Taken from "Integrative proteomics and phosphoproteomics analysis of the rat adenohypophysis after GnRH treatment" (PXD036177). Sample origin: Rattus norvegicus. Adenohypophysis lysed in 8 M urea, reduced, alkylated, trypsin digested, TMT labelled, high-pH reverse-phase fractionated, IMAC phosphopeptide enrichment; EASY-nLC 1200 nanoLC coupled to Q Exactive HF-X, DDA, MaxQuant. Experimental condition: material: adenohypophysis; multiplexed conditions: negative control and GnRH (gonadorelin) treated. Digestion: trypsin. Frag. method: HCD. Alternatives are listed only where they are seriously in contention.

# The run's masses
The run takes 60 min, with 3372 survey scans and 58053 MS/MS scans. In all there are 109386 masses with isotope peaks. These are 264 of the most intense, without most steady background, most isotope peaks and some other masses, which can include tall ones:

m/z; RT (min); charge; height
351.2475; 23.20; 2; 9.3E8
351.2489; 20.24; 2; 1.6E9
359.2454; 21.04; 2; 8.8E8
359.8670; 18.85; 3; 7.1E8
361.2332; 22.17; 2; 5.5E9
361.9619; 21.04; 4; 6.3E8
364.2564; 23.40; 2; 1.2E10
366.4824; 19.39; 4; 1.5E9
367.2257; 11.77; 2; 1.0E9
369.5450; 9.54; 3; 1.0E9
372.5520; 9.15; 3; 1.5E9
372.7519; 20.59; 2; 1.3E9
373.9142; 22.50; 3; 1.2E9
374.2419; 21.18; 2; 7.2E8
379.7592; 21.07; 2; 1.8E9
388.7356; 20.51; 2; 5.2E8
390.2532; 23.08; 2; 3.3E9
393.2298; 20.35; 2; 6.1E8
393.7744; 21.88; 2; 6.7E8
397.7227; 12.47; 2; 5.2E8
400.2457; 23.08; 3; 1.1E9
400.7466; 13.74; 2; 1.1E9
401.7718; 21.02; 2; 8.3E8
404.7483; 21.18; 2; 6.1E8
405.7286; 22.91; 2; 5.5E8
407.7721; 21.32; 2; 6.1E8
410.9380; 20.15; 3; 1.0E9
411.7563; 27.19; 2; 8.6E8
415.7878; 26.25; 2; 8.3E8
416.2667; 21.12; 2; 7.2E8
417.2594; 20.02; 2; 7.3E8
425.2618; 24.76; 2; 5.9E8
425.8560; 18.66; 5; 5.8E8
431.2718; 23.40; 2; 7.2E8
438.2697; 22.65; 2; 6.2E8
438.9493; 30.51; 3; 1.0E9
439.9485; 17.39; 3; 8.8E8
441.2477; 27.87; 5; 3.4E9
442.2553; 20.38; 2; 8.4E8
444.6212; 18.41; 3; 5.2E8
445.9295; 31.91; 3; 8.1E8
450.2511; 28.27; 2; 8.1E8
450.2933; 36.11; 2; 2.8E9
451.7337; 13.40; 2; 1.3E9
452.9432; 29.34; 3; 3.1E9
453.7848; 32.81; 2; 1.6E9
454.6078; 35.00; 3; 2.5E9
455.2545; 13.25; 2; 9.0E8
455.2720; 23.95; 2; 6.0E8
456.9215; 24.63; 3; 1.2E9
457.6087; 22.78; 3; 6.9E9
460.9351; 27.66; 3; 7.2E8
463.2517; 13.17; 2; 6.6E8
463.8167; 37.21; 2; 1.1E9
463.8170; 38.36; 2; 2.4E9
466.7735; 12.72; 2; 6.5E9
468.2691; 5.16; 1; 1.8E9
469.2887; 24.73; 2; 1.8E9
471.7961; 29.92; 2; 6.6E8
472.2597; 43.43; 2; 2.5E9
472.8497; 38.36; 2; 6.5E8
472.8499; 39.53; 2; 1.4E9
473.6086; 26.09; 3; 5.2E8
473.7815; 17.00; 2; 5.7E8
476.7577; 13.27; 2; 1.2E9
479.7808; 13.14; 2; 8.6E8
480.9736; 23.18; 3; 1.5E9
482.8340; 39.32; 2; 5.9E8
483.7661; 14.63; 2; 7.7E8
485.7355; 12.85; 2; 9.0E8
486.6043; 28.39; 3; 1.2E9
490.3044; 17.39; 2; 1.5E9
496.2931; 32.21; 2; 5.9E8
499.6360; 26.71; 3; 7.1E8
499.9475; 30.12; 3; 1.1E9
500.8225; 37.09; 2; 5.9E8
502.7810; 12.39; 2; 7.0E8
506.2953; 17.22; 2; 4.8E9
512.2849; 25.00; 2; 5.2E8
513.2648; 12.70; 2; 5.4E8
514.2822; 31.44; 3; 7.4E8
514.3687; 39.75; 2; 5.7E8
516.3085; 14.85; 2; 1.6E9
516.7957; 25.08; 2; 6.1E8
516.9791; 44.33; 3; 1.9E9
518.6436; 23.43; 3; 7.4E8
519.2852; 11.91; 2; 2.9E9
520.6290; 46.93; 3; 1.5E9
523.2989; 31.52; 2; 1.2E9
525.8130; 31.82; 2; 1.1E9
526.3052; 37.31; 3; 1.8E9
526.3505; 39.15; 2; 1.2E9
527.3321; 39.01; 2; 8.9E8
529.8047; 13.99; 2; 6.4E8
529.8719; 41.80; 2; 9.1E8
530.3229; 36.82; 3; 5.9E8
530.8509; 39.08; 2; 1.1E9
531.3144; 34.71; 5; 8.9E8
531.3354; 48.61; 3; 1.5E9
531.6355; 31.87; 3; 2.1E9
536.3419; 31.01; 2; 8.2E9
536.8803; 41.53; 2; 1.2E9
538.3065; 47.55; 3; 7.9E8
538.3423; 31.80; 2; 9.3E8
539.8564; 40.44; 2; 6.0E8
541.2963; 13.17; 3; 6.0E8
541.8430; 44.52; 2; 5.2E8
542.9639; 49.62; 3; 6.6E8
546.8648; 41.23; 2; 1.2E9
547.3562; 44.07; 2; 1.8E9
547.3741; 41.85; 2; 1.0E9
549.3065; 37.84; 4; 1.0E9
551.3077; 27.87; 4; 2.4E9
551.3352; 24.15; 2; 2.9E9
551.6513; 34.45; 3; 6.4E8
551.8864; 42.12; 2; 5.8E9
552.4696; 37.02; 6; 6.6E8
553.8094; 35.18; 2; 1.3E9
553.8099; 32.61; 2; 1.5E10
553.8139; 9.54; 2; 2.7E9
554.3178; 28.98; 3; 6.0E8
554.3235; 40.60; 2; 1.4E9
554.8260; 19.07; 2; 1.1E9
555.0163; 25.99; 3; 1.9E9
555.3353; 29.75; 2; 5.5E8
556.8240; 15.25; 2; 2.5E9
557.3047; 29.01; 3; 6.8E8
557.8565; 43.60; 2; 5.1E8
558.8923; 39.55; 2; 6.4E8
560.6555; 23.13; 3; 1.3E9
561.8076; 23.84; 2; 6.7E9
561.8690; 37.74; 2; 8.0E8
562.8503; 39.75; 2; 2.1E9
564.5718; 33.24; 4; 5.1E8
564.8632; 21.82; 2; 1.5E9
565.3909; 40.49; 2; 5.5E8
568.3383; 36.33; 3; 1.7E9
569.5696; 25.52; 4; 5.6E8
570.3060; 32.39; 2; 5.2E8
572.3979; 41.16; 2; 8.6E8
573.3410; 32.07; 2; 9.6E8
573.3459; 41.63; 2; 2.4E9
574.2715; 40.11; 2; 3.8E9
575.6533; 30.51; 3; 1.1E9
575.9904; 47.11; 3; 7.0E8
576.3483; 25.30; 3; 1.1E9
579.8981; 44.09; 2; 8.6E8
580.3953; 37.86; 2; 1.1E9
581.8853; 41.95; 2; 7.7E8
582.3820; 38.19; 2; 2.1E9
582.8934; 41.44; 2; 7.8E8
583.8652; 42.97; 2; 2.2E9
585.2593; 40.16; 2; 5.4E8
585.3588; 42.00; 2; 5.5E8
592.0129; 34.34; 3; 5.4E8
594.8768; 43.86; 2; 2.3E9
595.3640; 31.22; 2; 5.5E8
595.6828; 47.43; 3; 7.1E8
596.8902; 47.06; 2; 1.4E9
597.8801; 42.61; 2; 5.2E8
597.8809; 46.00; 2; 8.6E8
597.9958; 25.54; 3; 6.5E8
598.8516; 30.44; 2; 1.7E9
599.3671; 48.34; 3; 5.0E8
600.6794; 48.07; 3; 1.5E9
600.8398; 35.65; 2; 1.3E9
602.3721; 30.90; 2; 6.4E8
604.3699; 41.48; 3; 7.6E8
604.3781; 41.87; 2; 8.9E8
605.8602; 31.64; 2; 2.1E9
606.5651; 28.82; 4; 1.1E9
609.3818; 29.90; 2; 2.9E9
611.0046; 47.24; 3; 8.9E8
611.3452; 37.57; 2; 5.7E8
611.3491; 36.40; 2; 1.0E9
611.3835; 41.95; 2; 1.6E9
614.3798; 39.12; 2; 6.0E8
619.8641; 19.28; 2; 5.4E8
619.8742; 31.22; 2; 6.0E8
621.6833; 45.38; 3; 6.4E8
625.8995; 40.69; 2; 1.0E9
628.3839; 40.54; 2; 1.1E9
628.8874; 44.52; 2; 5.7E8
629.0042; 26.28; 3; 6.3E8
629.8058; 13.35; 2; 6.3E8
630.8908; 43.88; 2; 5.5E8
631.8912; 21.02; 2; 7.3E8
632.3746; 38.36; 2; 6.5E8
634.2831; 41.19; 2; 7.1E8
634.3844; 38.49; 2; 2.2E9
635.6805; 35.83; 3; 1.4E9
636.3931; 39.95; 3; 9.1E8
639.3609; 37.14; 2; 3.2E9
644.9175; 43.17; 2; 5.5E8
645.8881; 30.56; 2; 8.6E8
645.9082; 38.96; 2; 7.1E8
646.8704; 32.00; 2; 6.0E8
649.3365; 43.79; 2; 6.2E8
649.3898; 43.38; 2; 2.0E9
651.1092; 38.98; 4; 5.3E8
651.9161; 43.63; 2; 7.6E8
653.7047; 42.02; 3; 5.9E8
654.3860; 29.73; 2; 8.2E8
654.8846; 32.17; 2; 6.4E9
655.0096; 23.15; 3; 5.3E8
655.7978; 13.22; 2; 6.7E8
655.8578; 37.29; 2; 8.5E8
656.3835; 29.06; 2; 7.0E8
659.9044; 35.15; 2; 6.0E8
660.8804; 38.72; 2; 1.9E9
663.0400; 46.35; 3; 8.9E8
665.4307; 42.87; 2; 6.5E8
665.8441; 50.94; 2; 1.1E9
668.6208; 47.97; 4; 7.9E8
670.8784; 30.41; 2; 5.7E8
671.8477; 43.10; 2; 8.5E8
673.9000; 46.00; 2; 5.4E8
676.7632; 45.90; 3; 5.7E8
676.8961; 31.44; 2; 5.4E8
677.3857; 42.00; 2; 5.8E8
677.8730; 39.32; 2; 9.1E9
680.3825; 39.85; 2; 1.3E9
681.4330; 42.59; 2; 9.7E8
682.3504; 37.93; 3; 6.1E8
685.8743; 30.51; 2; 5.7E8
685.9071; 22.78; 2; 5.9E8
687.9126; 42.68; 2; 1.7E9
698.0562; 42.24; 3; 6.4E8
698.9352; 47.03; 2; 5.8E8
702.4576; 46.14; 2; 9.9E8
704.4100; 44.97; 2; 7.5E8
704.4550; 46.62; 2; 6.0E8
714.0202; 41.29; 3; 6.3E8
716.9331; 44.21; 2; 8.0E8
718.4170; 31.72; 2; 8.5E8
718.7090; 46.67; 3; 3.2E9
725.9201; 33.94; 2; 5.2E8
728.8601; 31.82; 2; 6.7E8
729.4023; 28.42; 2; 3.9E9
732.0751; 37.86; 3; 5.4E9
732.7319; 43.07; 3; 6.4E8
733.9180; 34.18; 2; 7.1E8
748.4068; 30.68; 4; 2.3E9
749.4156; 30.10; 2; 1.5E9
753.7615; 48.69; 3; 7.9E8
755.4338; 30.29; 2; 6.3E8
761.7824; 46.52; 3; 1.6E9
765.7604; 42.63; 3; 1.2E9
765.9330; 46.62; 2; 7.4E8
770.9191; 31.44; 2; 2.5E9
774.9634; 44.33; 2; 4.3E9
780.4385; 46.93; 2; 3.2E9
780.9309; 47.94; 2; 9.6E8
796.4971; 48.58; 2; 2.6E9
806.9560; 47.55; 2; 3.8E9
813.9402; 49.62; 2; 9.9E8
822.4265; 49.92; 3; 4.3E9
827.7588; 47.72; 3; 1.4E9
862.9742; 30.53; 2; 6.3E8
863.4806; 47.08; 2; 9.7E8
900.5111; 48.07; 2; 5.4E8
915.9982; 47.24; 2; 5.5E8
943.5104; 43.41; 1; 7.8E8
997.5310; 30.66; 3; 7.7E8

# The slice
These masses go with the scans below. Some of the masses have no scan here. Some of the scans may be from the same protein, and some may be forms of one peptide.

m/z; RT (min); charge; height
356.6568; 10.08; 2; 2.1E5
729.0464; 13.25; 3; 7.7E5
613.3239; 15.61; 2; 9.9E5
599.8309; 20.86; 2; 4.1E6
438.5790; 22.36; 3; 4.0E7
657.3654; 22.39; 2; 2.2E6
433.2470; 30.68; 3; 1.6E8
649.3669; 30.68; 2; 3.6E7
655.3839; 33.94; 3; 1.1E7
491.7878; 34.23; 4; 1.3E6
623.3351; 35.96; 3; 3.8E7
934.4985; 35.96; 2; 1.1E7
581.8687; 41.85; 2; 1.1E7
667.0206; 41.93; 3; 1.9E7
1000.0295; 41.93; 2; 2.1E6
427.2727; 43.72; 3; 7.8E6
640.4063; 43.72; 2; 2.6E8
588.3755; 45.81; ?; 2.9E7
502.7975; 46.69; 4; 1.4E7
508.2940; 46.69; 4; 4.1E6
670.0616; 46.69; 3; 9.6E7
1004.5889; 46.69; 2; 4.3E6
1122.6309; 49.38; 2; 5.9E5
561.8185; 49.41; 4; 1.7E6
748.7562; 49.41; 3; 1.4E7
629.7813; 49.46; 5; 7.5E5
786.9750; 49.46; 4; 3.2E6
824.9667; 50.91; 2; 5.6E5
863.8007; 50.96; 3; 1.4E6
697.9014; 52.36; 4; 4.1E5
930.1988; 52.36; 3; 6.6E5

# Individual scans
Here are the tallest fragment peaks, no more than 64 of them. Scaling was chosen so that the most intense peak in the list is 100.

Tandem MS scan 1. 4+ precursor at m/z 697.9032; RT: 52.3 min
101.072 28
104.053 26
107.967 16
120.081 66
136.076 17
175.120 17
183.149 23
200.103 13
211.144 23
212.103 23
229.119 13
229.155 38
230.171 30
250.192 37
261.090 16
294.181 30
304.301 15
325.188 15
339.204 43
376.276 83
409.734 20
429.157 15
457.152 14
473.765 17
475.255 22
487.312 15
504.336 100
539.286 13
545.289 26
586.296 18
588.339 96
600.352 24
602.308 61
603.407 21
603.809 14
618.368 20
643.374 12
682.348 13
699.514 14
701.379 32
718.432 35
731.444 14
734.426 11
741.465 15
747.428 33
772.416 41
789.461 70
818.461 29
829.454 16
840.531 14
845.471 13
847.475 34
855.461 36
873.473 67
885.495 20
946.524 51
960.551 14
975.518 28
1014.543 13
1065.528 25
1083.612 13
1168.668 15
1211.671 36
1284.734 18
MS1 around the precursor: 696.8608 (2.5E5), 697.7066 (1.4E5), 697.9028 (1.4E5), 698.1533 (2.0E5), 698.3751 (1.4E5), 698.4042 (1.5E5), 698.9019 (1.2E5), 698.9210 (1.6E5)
Annotation: 376.276 [y1]; 504.336 [y2]; 603.407 [y3]; 718.432 [y4]; 847.475 [y5]; 960.551 [y6]; 1284.734 [y9]; 789.461 [y12 2+]; 475.255 [b2]; 588.339 [b3]; 873.473 [b6]; 1083.612 [b8]; 1211.671 [b9]; 487.312 [y2-NH3]; 855.461 [b6-H2O]; 183.149 [internal-LP-CO]; 211.144 [internal-LP]; 212.103 [internal-PN]; 294.181 [internal-PPV]; 325.188 [internal-PNL]; 339.204 [internal-PLQ]; 101.072 [Q immonium]; 104.053 [M immonium]; 230.171 [intact tag]
Putative peptide: (tmt)-NMLPSTPLQPPVPNLLEDVQK(tmt) (fairly high)

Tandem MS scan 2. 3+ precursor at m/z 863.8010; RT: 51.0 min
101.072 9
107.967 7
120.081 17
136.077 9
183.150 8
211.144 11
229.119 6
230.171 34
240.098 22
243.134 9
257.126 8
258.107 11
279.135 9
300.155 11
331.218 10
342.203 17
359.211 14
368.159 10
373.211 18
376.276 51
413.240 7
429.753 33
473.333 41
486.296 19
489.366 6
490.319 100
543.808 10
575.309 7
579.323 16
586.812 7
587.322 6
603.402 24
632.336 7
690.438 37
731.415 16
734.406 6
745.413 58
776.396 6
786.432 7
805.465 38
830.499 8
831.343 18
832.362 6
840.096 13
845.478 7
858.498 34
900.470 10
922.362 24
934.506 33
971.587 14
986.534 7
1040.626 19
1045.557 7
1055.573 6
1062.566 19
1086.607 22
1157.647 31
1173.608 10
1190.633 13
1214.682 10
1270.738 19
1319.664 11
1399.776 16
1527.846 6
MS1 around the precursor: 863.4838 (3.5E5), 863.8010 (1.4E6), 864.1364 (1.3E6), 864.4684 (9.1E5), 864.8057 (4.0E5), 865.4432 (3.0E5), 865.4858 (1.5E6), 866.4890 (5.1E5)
Annotation: 376.276 [y1]; 490.319 [y2]; 603.402 [y3]; 690.438 [y4]; 805.465 [y5]; 934.506 [y6]; 1062.566 [y7]; 1190.633 [y8]; 1319.664 [y9]; 331.218 [b1]; 575.309 [b3]; 632.336 [b4]; 745.413 [b5]; 858.498 [b6]; 971.587 [b7]; 1086.607 [b8]; 1157.647 [b9]; 1270.738 [b10]; 1399.776 [b11]; 1527.846 [b12]; 1045.557 [y7-NH3]; 1173.608 [y8-NH3]; 586.812 [y8-H2O 2+]; 830.499 [a6]; 229.119 [internal-LD]; 240.098 [internal-EQ-H2O]; 243.134 [internal-LE]; 257.126 [internal-QQ]; 258.107 [internal-EQ]; 300.155 [internal-LDA]; 342.203 [internal-ILD]; 413.240 [internal-ILDA]; 101.072 [Q immonium]; 230.171 [intact tag]
Putative peptide: (tmt)-TPM(ox)GIILDALEQQEDSINK(tmt) (high)

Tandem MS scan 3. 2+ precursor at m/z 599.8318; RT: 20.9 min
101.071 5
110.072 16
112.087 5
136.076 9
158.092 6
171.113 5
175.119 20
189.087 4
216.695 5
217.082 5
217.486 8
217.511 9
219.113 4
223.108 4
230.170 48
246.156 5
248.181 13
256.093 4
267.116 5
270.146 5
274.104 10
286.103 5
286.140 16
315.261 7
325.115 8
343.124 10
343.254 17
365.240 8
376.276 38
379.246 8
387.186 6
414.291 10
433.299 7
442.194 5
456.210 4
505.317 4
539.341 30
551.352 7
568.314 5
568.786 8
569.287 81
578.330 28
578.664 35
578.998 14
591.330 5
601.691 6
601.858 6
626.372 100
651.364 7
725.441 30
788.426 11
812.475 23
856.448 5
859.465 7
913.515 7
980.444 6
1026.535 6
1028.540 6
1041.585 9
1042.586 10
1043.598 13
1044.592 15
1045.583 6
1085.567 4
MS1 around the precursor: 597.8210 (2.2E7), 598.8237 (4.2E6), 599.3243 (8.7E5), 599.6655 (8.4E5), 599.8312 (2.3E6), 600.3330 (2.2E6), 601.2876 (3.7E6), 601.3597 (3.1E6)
Annotation: 376.276 [y1]; 539.341 [y2]; 626.372 [y3]; 725.441 [y4]; 812.475 [y5]; 913.515 [y6]; 1028.540 [y7]; 1085.567 [y8]; 171.113 [b2]; 286.140 [b3]; 387.186 [b4]; 456.210 [b5-H2O]; 256.093 [internal-GDT-H2O]; 274.104 [internal-GDT]; 136.076 [Y immonium]; 230.170 [intact tag]
Putative peptide: IGDTSVSYK(tmt) (high)

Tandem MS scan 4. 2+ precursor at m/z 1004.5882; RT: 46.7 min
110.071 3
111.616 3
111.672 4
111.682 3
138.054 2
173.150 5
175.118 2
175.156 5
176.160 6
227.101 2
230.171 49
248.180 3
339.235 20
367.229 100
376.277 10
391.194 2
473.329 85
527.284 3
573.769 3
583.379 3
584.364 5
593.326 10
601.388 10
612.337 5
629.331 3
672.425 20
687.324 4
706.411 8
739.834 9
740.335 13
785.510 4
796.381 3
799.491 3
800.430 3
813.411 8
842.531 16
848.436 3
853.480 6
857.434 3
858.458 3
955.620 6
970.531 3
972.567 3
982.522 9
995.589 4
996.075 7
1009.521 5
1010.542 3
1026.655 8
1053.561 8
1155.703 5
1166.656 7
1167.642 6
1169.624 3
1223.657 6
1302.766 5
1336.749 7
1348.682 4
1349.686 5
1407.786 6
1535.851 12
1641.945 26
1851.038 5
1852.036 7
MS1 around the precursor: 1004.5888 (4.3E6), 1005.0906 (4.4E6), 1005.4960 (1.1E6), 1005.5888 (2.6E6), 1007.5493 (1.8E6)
Annotation: 376.277 [y1]; 473.329 [y2]; 601.388 [y3]; 672.425 [y4]; 785.510 [y5]; 842.531 [y6]; 955.620 [y7]; 1026.655 [y8]; 1155.703 [y9]; 1302.766 [y10]; 1641.945 [y13]; 367.229 [b1]; 593.326 [b3]; 706.411 [b4]; 853.480 [b5]; 982.522 [b6]; 1053.561 [b7]; 527.284 [b7 2+]; 1223.657 [b9]; 612.337 [b9 2+]; 1336.749 [b10]; 1407.786 [b11]; 1535.851 [b12]; 583.379 [y3-H2O]; 584.364 [y3-NH3]; 339.235 [a1]; 995.589 [prec-H2O 2+]; 996.075 [prec-NH3 2+]; 227.101 [internal-PE]; 110.071 [H immonium]; 230.171 [intact tag]
Putative peptide: (tmt)-HPELFEALGIAQPK(tmt) (high)
Probable co-eluting peptide: (tmt)-FQVEDHC(cam)FADLAPQNPVPPLDTDR [z=3] - 175.118 [y1]; 391.194 [y3]; 813.411 [y7]; 848.436 [b5]; 1348.682 [y12]

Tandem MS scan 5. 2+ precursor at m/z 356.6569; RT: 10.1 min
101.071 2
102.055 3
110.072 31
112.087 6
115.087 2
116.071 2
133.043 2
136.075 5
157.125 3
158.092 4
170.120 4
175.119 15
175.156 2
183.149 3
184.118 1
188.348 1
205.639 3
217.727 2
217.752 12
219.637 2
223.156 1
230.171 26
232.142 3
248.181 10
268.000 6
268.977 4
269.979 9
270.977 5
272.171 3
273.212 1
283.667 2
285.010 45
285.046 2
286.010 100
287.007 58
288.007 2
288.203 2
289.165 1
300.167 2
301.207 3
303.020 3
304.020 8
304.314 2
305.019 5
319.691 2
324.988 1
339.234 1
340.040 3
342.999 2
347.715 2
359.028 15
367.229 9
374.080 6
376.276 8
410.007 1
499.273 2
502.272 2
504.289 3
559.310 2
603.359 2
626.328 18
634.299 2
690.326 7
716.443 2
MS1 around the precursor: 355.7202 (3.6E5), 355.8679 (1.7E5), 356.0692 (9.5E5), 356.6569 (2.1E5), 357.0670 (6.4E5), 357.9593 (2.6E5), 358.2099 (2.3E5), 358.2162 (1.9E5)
Annotation: -
Putative peptide: no confident match

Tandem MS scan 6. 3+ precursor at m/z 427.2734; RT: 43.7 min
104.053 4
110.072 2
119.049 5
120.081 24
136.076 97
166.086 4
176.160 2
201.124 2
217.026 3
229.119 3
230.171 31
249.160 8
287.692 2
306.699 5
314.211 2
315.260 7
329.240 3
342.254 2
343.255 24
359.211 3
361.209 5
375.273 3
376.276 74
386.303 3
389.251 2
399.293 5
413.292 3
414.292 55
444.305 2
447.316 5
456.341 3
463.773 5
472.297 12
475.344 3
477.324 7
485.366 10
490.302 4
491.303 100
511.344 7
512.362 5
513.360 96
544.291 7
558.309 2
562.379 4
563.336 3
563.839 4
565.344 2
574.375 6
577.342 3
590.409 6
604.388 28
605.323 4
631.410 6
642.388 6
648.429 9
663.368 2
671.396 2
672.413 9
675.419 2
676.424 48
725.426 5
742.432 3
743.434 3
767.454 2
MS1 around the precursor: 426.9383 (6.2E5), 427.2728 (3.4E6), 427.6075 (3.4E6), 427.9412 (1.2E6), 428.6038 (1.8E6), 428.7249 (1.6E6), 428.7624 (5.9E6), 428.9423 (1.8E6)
Annotation: 376.276 [y1]; 491.303 [y2]; 604.388 [y3]; 767.454 [y4]; 343.255 [b1]; 414.292 [b2]; 513.360 [b3]; 676.424 [b4]; 315.260 [a1]; 485.366 [a3]; 648.429 [a4]; 201.124 [internal-ID-CO]; 229.119 [internal-ID]; 136.076 [Y immonium]; 230.171 [intact tag]
Putative peptide: (tmt)-LAVYIDK(tmt) (high)

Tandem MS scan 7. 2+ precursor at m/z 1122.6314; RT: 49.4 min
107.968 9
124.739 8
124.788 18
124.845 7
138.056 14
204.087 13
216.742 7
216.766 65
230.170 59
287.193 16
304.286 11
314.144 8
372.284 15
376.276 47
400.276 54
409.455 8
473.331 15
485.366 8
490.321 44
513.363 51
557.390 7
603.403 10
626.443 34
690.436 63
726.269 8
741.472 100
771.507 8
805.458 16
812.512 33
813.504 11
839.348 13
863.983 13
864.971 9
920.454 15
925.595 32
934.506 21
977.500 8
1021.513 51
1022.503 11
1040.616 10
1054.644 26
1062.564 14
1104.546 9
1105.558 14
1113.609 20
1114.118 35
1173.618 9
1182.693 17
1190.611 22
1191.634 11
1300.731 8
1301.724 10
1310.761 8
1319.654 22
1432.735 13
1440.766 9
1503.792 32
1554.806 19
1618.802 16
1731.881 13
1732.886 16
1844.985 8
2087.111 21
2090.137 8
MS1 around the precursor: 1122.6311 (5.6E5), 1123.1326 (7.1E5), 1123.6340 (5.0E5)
Compared with scan 2, the neutral mass is about 345.13 Da lighter. Recurring here: that scan's y2, y3, y4, y5, y6, y7, y8 and y9. Moved by the same mass: scan 2's b5 to 400.276 (b2 here), b6 to 513.363 (b3 here), b7 to 626.443 (b4 here), b8 to 741.472 (b5 here), b9 to 812.512 (b6 here).
Annotation: 376.276 [y1]; 490.321 [y2]; 603.403 [y3]; 690.436 [y4]; 805.458 [y5]; 934.506 [y6]; 1062.564 [y7]; 1190.611 [y8]; 1319.654 [y9]; 1432.735 [y10]; 1503.792 [y11]; 1618.802 [y12]; 1731.881 [y13]; 1844.985 [y14]; 287.193 [b1]; 400.276 [b2]; 513.363 [b3]; 626.443 [b4]; 741.472 [b5]; 812.512 [b6]; 925.595 [b7]; 1054.644 [b8]; 1182.693 [b9]; 1310.761 [b10]; 1554.806 [b12]; 1173.618 [y8-NH3]; 372.284 [a2]; 485.366 [a3]; 1113.609 [prec-H2O 2+]; 1114.118 [prec-NH3 2+]; 230.170 [intact tag]; 1732.886 [y13 13C]
Putative peptide: (tmt)-GIILDALEQQEDSINK(tmt) (high)

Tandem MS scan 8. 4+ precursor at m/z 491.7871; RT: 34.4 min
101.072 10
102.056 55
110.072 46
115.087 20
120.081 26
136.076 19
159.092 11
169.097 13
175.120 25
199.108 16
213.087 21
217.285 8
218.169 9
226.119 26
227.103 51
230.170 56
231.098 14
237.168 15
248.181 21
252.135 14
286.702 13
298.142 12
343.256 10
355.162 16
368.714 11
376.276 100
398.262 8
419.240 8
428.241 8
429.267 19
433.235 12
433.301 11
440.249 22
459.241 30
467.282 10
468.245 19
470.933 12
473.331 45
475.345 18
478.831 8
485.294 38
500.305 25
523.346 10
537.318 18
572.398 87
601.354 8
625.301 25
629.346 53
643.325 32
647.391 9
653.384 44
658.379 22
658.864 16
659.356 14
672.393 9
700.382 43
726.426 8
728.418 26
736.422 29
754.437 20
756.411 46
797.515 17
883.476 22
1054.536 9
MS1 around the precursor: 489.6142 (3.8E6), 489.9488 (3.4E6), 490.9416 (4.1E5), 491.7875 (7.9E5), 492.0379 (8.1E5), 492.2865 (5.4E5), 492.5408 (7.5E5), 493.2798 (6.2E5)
Annotation: 376.276 [y1]; 475.345 [y2]; 572.398 [y3]; 286.702 [y3 2+]; 797.515 [y5]; 429.267 [b2]; 500.305 [b3]; 629.346 [b4]; 700.382 [b5]; 1054.536 [b9]; 601.354 [a4]; 672.393 [a5]; 298.142 [internal-EAP]; 355.162 [internal-PAEG]; 468.245 [internal-PAEGL]; 101.072 [Q immonium]; 102.056 [E immonium]; 230.170 [intact tag]
Putative peptide: (tmt)-AQAEAPAEGLPQPVK(tmt) (high)

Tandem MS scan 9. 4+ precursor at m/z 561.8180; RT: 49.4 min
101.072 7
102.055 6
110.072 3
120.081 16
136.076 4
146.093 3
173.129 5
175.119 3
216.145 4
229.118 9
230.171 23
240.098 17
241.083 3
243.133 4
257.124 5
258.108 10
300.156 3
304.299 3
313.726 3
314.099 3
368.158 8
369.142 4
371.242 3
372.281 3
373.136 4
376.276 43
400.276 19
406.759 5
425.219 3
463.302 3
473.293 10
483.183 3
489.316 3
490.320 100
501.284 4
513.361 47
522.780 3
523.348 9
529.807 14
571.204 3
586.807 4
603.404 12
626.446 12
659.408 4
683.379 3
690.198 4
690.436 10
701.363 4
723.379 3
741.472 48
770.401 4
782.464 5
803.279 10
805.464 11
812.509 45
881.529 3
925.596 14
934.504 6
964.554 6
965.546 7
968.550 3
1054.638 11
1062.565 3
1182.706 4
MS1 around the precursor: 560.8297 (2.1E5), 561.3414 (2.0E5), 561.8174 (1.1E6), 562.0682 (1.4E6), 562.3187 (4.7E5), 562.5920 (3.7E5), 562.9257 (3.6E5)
Same neutral mass as scan 7, at another charge and at about the same time. Recurring here: scan 7's b9, y1, y2, y3, y4, y5, y6 and y7.
Annotation: 376.276 [y1]; 490.320 [y2]; 603.404 [y3]; 690.436 [y4]; 805.464 [y5]; 934.504 [y6]; 1062.565 [y7]; 400.276 [b2]; 513.361 [b3]; 626.446 [b4]; 741.472 [b5]; 812.509 [b6]; 925.596 [b7]; 1054.638 [b8]; 1182.706 [b9]; 473.293 [y2-NH3]; 522.780 [y7-H2O 2+]; 586.807 [y8-H2O 2+]; 372.281 [a2]; 229.118 [internal-LD]; 240.098 [internal-EQ-H2O]; 243.133 [internal-LE]; 257.124 [internal-QQ]; 258.108 [internal-EQ]; 300.156 [internal-LDA]; 373.136 [internal-QED]; 101.072 [Q immonium]; 102.055 [E immonium]; 230.171 [intact tag]
Putative peptide: (tmt)-GIILDALEQQEDSINK(tmt) (high)

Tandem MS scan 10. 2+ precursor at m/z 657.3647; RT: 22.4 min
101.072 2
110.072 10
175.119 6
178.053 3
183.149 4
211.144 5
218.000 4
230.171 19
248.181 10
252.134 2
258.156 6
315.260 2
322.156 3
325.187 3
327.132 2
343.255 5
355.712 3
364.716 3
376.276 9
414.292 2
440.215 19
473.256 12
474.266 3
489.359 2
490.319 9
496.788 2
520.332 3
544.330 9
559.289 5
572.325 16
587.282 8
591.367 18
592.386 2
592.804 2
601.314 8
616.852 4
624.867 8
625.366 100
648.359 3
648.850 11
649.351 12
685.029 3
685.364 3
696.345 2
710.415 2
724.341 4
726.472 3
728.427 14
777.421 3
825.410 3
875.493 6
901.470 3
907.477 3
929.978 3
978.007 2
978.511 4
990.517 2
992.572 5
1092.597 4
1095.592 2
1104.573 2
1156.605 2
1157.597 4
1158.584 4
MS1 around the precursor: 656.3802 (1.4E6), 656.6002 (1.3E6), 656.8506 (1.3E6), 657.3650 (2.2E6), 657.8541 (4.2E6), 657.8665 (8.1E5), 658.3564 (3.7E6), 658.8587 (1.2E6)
Annotation: 175.119 [y1]; 322.156 [y2]; 343.255 [b1]; 414.292 [b2]; 726.472 [b5]; 992.572 [b7]; 496.788 [b7 2+]; 258.156 [y2-CH4SO]; 907.477 [y8-CH4SO]; 315.260 [a1]; 625.366 [prec-CH4SO 2+]; 648.359 [prec-H2O 2+]; 648.850 [prec-NH3 2+]; 101.072 [Q immonium]; 110.072 [H immonium]; 230.171 [intact tag]; 649.351 [prec-NH3 2+ 13C]
Putative peptide: (tmt)-LAQALHEM(ox)R (fairly high)

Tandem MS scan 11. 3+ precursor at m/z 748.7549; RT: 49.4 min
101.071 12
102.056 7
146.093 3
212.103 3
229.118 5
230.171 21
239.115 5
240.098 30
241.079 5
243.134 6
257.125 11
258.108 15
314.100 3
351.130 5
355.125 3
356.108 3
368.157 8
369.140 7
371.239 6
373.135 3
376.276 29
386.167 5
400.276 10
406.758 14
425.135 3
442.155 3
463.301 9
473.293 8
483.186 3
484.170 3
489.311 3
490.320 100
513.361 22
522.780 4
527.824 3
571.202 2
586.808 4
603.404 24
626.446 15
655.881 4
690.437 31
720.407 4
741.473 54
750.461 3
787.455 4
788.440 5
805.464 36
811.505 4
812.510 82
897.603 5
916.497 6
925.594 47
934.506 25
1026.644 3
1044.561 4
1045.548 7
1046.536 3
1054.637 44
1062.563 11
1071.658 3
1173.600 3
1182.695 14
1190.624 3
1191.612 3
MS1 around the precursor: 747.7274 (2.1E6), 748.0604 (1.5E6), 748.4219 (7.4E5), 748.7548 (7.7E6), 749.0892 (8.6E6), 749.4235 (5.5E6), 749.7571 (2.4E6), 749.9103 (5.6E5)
Same neutral mass as scan 9, at another charge and at about the same time. The peaks in common include that scan's b9, y1, y2, y3, y4, y5, y6 and y7.
Annotation: 376.276 [y1]; 490.320 [y2]; 603.404 [y3]; 690.437 [y4]; 805.464 [y5]; 934.506 [y6]; 1062.563 [y7]; 1190.624 [y8]; 400.276 [b2]; 513.361 [b3]; 626.446 [b4]; 741.473 [b5]; 812.510 [b6]; 925.594 [b7]; 1054.637 [b8]; 1182.695 [b9]; 473.293 [y2-NH3]; 787.455 [y5-H2O]; 788.440 [y5-NH3]; 916.497 [y6-H2O]; 1044.561 [y7-H2O]; 1045.548 [y7-NH3]; 522.780 [y7-H2O 2+]; 1173.600 [y8-NH3]; 586.808 [y8-H2O 2+]; 897.603 [a7]; 1026.644 [a8]; 229.118 [internal-LD]; 240.098 [internal-EQ-H2O]; 243.134 [internal-LE]; 257.125 [internal-QQ]; 258.108 [internal-EQ]; 355.125 [internal-QED-H2O]; 368.157 [internal-EQQ-H2O]; 373.135 [internal-QED]; 386.167 [internal-EQQ]; 101.071 [Q immonium]; 102.056 [E immonium]; 230.171 [intact tag]
Putative peptide: (tmt)-GIILDALEQQEDSINK(tmt) (high)

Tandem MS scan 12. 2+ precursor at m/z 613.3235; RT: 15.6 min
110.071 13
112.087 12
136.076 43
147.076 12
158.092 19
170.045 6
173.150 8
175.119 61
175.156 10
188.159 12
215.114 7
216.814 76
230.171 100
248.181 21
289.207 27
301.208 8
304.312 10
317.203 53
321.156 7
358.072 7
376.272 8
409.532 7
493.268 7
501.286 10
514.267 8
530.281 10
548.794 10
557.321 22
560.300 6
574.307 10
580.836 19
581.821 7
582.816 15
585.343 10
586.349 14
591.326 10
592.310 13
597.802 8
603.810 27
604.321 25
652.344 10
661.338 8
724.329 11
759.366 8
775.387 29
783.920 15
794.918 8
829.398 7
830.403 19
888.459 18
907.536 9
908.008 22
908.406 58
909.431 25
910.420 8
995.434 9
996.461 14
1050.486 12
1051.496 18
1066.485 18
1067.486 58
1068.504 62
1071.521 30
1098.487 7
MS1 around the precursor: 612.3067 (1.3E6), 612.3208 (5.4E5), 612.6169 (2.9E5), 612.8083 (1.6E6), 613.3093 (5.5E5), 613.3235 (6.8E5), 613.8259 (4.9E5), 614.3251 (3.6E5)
Annotation: 175.119 [y1]; 652.344 [y5]; 909.431 [y8]; 317.203 [b1]; 574.307 [b4]; 661.338 [b5]; 775.387 [b6]; 888.459 [b7]; 158.092 [y1-NH3]; 321.156 [y2-NH3]; 289.207 [a1]; 604.321 [prec-H2O 2+]; 112.087 [R-NH3 immonium]; 136.076 [Y immonium]; 230.171 [intact tag]
Putative peptide: (tmt)-SAGESNIYR (high)

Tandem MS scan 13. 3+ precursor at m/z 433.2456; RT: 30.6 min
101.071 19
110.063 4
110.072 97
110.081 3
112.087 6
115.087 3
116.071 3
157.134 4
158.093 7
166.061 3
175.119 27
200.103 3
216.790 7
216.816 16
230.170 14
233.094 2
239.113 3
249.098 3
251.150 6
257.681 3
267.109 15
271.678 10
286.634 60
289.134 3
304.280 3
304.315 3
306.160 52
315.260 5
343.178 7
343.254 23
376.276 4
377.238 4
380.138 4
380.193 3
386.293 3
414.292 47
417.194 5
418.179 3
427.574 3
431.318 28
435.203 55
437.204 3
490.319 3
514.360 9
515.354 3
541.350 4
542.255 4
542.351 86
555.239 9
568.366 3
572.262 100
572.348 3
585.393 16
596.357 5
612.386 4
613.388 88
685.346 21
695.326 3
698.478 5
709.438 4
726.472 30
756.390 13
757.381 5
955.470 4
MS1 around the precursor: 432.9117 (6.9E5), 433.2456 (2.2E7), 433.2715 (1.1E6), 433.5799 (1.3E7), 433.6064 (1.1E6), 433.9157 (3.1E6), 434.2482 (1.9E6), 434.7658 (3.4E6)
Relative to scan 10, this peptide measures about 16.00 Da lighter. The peaks in common include that scan's b1, b2, b5 and y1. Moved by the same mass: scan 10's y2 to 306.160.
Annotation: 175.119 [y1]; 306.160 [y2]; 435.203 [y3]; 572.262 [y4]; 286.634 [y4 2+]; 685.346 [y5]; 343.178 [y5 2+]; 756.390 [y6]; 955.470 [y8]; 343.254 [b1]; 414.292 [b2]; 542.351 [b3]; 613.388 [b4]; 726.472 [b5]; 158.093 [y1-NH3]; 289.134 [y2-NH3]; 417.194 [y3-H2O]; 418.179 [y3-NH3]; 555.239 [y4-NH3]; 596.357 [b4-NH3]; 315.260 [a1]; 386.293 [a2]; 514.360 [a3]; 585.393 [a4]; 698.478 [a5]; 427.574 [prec-NH3 3+]; 200.103 [internal-AQ]; 239.113 [internal-HE-CO]; 249.098 [internal-HE-H2O]; 251.150 [internal-LH]; 267.109 [internal-HE]; 380.193 [internal-LHE]; 101.071 [Q immonium]; 110.072 [H immonium]; 112.087 [R-NH3 immonium]; 230.170 [intact tag]
Putative peptide: (tmt)-LAQALHEMR (high)

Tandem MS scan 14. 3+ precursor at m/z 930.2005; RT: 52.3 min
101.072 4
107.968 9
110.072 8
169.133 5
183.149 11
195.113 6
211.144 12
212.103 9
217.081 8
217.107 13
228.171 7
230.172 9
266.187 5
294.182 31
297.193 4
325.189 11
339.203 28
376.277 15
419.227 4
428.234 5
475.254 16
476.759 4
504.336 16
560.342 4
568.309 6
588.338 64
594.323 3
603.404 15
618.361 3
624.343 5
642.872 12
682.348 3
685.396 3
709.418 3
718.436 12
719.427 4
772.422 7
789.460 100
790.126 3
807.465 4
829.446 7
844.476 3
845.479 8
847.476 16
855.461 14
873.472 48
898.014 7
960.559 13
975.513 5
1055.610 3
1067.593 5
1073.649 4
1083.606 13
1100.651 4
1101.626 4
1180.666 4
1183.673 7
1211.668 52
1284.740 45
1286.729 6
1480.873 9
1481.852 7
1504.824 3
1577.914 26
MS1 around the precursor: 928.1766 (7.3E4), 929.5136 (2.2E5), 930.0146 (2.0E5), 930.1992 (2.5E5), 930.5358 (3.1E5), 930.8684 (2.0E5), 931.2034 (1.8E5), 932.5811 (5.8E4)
The same neutral mass as scan 1, in a different charge state and at about the same time. The peaks in common include that scan's y1, y2, y3, y4, y5, y6, y9 and y12 2+.
Annotation: 376.277 [y1]; 504.336 [y2]; 603.404 [y3]; 718.436 [y4]; 847.476 [y5]; 960.559 [y6]; 1073.649 [y7]; 1284.740 [y9]; 642.872 [y9 2+]; 1480.873 [y11]; 1577.914 [y12]; 789.460 [y12 2+]; 475.254 [b2]; 588.338 [b3]; 685.396 [b4]; 772.422 [b5]; 873.472 [b6]; 1083.606 [b8]; 1211.668 [b9]; 844.476 [y13-H2O 2+]; 855.461 [b6-H2O]; 560.342 [a3]; 845.479 [a6]; 1055.610 [a8]; 1183.673 [a9]; 183.149 [internal-LP-CO]; 195.113 [internal-PP]; 211.144 [internal-LP]; 212.103 [internal-PN]; 294.182 [internal-PPV]; 325.189 [internal-PNL]; 339.203 [internal-PLQ]; 618.361 [internal-PPVPNL]; 101.072 [Q immonium]; 230.172 [intact tag]
Putative peptide: (tmt)-NMLPSTPLQPPVPNLLEDVQK(tmt) (high)

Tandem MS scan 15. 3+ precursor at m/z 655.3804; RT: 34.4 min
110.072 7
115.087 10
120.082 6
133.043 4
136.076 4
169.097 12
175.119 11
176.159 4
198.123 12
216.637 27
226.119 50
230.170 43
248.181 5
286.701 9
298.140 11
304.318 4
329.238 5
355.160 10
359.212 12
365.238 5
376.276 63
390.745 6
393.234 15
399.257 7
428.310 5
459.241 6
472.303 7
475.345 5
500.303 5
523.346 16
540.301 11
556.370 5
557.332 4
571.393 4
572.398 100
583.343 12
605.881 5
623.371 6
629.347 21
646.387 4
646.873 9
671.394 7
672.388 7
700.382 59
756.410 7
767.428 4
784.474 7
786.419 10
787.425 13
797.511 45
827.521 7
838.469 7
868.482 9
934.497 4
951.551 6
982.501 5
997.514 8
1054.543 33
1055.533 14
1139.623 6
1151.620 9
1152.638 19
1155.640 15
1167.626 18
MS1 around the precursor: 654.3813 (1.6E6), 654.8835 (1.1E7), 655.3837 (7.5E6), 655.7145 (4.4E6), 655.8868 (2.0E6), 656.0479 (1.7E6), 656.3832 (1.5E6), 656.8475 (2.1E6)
The same neutral mass as scan 8, at another charge and at about the same time. The peaks in common include that scan's b4, b5, b9, y1, y2, y3, y3 2+ and y5.
Annotation: 376.276 [y1]; 475.345 [y2]; 572.398 [y3]; 286.701 [y3 2+]; 797.511 [y5]; 399.257 [y5 2+]; 500.303 [b3]; 629.347 [b4]; 700.382 [b5]; 868.482 [b7]; 997.514 [b8]; 1054.543 [b9]; 1167.626 [b10]; 390.745 [y5-NH3 2+]; 472.303 [a3]; 672.388 [a5]; 1139.623 [a10]; 169.097 [internal-AP]; 198.123 [internal-PQ-CO]; 226.119 [internal-PQ]; 298.140 [internal-EAP]; 355.160 [internal-PAEG]; 230.170 [intact tag]
Putative peptide: (tmt)-AQAEAPAEGLPQPVK(tmt) (high)

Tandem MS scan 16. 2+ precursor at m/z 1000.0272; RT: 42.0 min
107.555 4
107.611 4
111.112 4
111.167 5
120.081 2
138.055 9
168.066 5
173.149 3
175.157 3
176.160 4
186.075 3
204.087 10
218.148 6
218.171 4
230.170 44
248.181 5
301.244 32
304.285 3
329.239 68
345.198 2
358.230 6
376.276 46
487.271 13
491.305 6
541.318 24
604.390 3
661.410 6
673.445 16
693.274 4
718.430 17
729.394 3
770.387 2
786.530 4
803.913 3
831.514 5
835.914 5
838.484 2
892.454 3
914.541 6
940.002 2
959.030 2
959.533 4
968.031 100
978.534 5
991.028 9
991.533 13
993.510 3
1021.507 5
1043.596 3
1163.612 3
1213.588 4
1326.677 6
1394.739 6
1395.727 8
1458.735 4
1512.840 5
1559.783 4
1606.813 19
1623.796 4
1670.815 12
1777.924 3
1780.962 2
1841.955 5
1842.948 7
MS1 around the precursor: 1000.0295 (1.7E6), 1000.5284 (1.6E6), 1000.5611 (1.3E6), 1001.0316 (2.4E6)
Annotation: 376.276 [y1]; 491.305 [y2]; 604.390 [y3]; 661.410 [y4]; 718.430 [y5]; 831.514 [y6]; 1458.735 [y11]; 1670.815 [y13]; 835.914 [y13 2+]; 329.239 [b1]; 541.318 [b3]; 729.394 [b5]; 892.454 [b6]; 1021.507 [b7]; 1623.796 [b13]; 1043.596 [y8-CH4SO]; 1394.739 [y11-CH4SO]; 1606.813 [y13-CH4SO]; 803.913 [y13-CH4SO 2+]; 1559.783 [b13-CH4SO]; 301.244 [a1]; 993.510 [a7]; 968.031 [prec-CH4SO 2+]; 991.028 [prec-H2O 2+]; 693.274 [internal-PDSTYE]; 230.170 [intact tag]; 991.533 [prec-H2O 2+ 13C]
Putative peptide: (tmt)-VPDSTYEM(ox)IGGLDK(tmt) (high)

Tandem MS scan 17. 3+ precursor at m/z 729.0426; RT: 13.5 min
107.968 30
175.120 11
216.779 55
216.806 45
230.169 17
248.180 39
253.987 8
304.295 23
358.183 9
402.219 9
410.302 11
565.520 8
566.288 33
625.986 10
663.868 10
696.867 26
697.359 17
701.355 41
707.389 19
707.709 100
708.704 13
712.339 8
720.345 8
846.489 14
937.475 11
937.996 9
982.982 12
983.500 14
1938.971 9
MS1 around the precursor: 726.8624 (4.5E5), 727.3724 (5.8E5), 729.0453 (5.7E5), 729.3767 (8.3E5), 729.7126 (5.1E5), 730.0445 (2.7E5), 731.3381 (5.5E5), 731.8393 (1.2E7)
Annotation: -
Putative peptide: unknown

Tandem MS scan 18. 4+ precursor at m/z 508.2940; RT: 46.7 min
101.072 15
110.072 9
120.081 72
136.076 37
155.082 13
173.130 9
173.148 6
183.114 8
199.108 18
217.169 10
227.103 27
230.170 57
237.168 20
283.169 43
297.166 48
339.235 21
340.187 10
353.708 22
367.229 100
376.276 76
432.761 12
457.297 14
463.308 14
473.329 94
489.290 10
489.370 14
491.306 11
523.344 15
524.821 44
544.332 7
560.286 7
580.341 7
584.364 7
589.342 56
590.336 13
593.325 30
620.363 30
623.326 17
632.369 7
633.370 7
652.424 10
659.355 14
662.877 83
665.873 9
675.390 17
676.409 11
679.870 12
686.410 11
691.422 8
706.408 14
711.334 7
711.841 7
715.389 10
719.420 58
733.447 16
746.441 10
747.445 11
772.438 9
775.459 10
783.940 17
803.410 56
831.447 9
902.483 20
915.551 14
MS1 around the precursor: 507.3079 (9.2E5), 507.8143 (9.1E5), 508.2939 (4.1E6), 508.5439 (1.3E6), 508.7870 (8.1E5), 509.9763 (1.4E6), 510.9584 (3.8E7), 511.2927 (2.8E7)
Annotation: -
Putative peptide: no confident match

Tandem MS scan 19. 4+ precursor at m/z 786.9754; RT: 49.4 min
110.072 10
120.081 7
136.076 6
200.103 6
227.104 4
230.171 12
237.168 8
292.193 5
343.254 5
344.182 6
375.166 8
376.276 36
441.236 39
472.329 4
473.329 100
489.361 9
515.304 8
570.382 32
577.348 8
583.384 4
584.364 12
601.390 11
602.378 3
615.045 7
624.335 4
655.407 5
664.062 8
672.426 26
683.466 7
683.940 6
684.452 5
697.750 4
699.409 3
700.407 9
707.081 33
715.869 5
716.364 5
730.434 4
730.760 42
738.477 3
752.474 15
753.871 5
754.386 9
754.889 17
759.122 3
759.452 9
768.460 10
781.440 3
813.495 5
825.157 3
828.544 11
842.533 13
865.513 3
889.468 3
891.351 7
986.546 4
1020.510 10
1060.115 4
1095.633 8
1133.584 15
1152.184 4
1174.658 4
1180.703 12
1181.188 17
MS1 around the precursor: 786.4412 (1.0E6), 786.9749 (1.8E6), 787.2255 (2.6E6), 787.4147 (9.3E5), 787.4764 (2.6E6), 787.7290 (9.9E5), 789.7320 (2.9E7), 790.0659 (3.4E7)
Relative to scan 4, this peptide measures about 1136.71 Da heavier. Shared peaks include scan 4's y1, y2, y3, y4 and y6. Shifted by that mass, divided by the ion's charge: scan 4's b7 2+ to 1095.633 (b15 2+ here), b9 2+ to 1180.703 (b17 2+ here).
Annotation: 376.276 [y1]; 473.329 [y2]; 237.168 [y2 2+]; 601.390 [y3]; 672.426 [y4]; 842.533 [y6]; 700.407 [b4]; 813.495 [b5]; 683.940 [b8 2+]; 752.474 [b9 2+]; 865.513 [b11 2+]; 577.348 [b11 3+]; 615.045 [b12 3+]; 664.062 [b13 3+]; 1060.115 [b14 2+]; 707.081 [b14 3+]; 1095.633 [b15 2+]; 730.760 [b15 3+]; 1152.184 [b16 2+]; 768.460 [b16 3+]; 1180.703 [b17 2+]; 825.157 [b18 3+]; 584.364 [y3-NH3]; 655.407 [y4-NH3]; 200.103 [internal-AQ]; 227.104 [internal-PE]; 110.072 [H immonium]; 120.081 [F immonium]; 230.171 [intact tag]
Putative peptide: (tmt)-EVIELPVK(tmt)HPELFEALGIAQPK(tmt) (high)

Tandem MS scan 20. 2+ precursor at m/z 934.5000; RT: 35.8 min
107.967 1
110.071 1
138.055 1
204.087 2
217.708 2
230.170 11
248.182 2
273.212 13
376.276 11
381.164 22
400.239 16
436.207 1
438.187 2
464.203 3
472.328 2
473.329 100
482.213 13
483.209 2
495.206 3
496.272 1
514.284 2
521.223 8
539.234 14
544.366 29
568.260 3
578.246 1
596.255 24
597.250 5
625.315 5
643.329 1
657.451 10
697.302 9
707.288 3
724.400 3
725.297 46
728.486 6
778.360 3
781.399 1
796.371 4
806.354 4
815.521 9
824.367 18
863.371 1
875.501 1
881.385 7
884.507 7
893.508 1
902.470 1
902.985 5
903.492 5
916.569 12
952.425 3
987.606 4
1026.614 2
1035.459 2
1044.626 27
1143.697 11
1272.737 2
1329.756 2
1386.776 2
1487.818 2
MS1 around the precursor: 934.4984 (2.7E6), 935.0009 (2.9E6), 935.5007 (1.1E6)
Annotation: 376.276 [y1]; 473.329 [y2]; 544.366 [y3]; 657.451 [y4]; 728.486 [y5]; 815.521 [y6]; 916.569 [y7]; 987.606 [y8]; 1044.626 [y9]; 1143.697 [y10]; 1272.737 [y11]; 1329.756 [y12]; 1386.776 [y13]; 1487.818 [y14]; 381.164 [b1]; 482.213 [b2]; 539.234 [b3]; 596.255 [b4]; 725.297 [b5]; 824.367 [b6]; 881.385 [b7]; 952.425 [b8]; 1026.614 [y9-H2O]; 464.203 [b2-H2O]; 521.223 [b3-H2O]; 578.246 [b4-H2O]; 707.288 [b5-H2O]; 806.354 [b6-H2O]; 863.371 [b7-H2O]; 1035.459 [b9-H2O]; 568.260 [a4]; 697.302 [a5]; 796.371 [a6]; 230.170 [intact tag]
Putative peptide: (tmt)-C(triox)TGGEVGATSALAPK(tmt) (fairly high)

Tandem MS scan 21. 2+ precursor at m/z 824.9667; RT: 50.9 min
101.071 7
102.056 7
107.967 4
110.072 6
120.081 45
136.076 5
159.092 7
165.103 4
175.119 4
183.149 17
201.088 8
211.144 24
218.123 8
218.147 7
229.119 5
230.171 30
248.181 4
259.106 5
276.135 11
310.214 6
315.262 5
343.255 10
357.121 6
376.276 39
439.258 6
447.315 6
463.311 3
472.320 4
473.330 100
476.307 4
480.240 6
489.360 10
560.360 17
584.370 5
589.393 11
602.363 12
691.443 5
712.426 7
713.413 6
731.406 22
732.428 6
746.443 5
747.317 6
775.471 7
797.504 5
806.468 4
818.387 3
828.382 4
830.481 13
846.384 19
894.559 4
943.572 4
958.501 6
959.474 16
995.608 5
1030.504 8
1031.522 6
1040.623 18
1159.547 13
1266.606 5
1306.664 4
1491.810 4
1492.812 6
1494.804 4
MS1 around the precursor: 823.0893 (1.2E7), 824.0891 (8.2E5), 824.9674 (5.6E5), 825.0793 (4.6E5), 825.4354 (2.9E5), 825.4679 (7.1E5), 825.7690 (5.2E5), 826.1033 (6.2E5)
Annotation: 376.276 [y1]; 447.315 [y2]; 691.443 [y4]; 806.468 [y5]; 1306.664 [y9]; 343.255 [b1]; 958.501 [b6]; 315.262 [a1]; 102.056 [E immonium]; 230.171 [intact tag]
Putative peptide: (tmt)-IQ(deam)ELEDMLAK(tmt) (low)

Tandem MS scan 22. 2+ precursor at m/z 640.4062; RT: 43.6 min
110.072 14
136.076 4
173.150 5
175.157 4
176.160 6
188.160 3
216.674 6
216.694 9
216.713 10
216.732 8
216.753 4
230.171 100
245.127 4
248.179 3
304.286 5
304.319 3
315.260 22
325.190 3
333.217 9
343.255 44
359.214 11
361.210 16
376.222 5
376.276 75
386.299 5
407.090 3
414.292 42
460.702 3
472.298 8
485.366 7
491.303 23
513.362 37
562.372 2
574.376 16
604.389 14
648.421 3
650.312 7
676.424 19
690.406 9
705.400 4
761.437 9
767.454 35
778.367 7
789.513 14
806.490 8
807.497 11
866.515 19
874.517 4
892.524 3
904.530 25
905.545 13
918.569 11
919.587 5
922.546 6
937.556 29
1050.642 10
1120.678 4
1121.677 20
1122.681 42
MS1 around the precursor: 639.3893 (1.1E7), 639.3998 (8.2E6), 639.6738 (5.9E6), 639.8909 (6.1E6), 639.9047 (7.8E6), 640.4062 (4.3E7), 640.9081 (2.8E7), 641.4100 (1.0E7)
The same neutral mass as scan 6, in a different charge state and at about the same time. Shared peaks include scan 6's b1, b2, b3, b4, y1, y2, y3 and y4.
Annotation: 376.276 [y1]; 491.303 [y2]; 604.389 [y3]; 767.454 [y4]; 866.515 [y5]; 937.556 [y6]; 343.255 [b1]; 414.292 [b2]; 513.362 [b3]; 676.424 [b4]; 789.513 [b5]; 904.530 [b6]; 315.260 [a1]; 386.299 [a2]; 485.366 [a3]; 376.222 [internal-VYI]; 136.076 [Y immonium]; 230.171 [intact tag]
Putative peptide: (tmt)-LAVYIDK(tmt) (high)
Probable co-eluting peptide: (tmt)-AFLEALQHQAETSSR [z=3] - 650.312 [y6]; 690.406 [b4]; 761.437 [b5]; 778.367 [y7]

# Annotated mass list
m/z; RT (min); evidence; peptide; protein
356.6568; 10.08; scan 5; unknown; -
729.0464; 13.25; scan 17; unknown; -
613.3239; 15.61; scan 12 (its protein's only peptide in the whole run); (tmt)-SAGESNIYR; Ablim3 (rests on one peptide)
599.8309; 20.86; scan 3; IGDTSVSYK(tmt); Lmnb1
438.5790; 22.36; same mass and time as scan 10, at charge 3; (tmt)-LAQALHEM(ox)R; Lmnb1
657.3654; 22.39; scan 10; (tmt)-LAQALHEM(ox)R; Lmnb1
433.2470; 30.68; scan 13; (tmt)-LAQALHEMR; Lmnb1
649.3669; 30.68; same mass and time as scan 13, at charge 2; (tmt)-LAQALHEMR; Lmnb1
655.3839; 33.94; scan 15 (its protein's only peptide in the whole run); (tmt)-AQAEAPAEGLPQPVK(tmt); Nol6 (rests on one peptide)
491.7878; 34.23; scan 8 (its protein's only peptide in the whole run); (tmt)-AQAEAPAEGLPQPVK(tmt); Nol6 (rests on one peptide)
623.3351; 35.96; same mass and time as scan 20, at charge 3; (tmt)-C(triox)TGGEVGATSALAPK(tmt); Rpl12
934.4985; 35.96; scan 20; (tmt)-C(triox)TGGEVGATSALAPK(tmt); Rpl12
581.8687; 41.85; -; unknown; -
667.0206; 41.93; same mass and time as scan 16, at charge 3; (tmt)-VPDSTYEM(ox)IGGLDK(tmt); Psmc5
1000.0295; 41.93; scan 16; (tmt)-VPDSTYEM(ox)IGGLDK(tmt); Psmc5
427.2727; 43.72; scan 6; (tmt)-LAVYIDK(tmt); Lmnb1
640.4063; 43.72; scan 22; (tmt)-LAVYIDK(tmt); Lmnb1
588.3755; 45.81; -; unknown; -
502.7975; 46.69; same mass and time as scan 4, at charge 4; (tmt)-HPELFEALGIAQPK(tmt); Psmc5
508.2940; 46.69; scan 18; unknown; -
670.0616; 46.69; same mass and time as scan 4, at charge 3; (tmt)-HPELFEALGIAQPK(tmt); Psmc5
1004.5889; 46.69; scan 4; (tmt)-HPELFEALGIAQPK(tmt); Psmc5
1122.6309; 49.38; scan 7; (tmt)-GIILDALEQQEDSINK(tmt); Arl6ip5
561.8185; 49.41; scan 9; (tmt)-GIILDALEQQEDSINK(tmt); Arl6ip5
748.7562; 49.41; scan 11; (tmt)-GIILDALEQQEDSINK(tmt); Arl6ip5
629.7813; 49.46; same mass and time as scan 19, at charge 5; (tmt)-EVIELPVK(tmt)HPELFEALGIAQPK(tmt); Psmc5
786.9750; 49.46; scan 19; (tmt)-EVIELPVK(tmt)HPELFEALGIAQPK(tmt); Psmc5
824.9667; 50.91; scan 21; (tmt)-IQ(deam)ELEDMLAK(tmt) (uncertain); Lmnb1, if the peptide is right
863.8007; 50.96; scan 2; (tmt)-TPM(ox)GIILDALEQQEDSINK(tmt); Arl6ip5
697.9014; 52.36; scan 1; (tmt)-NMLPSTPLQPPVPNLLEDVQK(tmt); Sec24a
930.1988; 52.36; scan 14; (tmt)-NMLPSTPLQPPVPNLLEDVQK(tmt); Sec24a

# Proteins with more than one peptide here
- Scans 2, 7, 9 and 11: 2 peptides of PRA1 family protein 3 (Arl6ip5, Q9ES40). These scans cover residues 160-178 of its 188 residues.
- Scans 3, 6, 10, 13 and 22: 3 peptides of Lamin-B1 (Lmnb1, P70615). These scans cover residues 43-49, 242-250 and 475-483 of its 587 residues. Scan 21 may belong here too.
- Scans 4, 16 and 19: 3 peptides of 26S proteasome regulatory subunit 8 (Psmc5, P62198). These scans cover residues 143-156 and 163-184 of its 406 residues.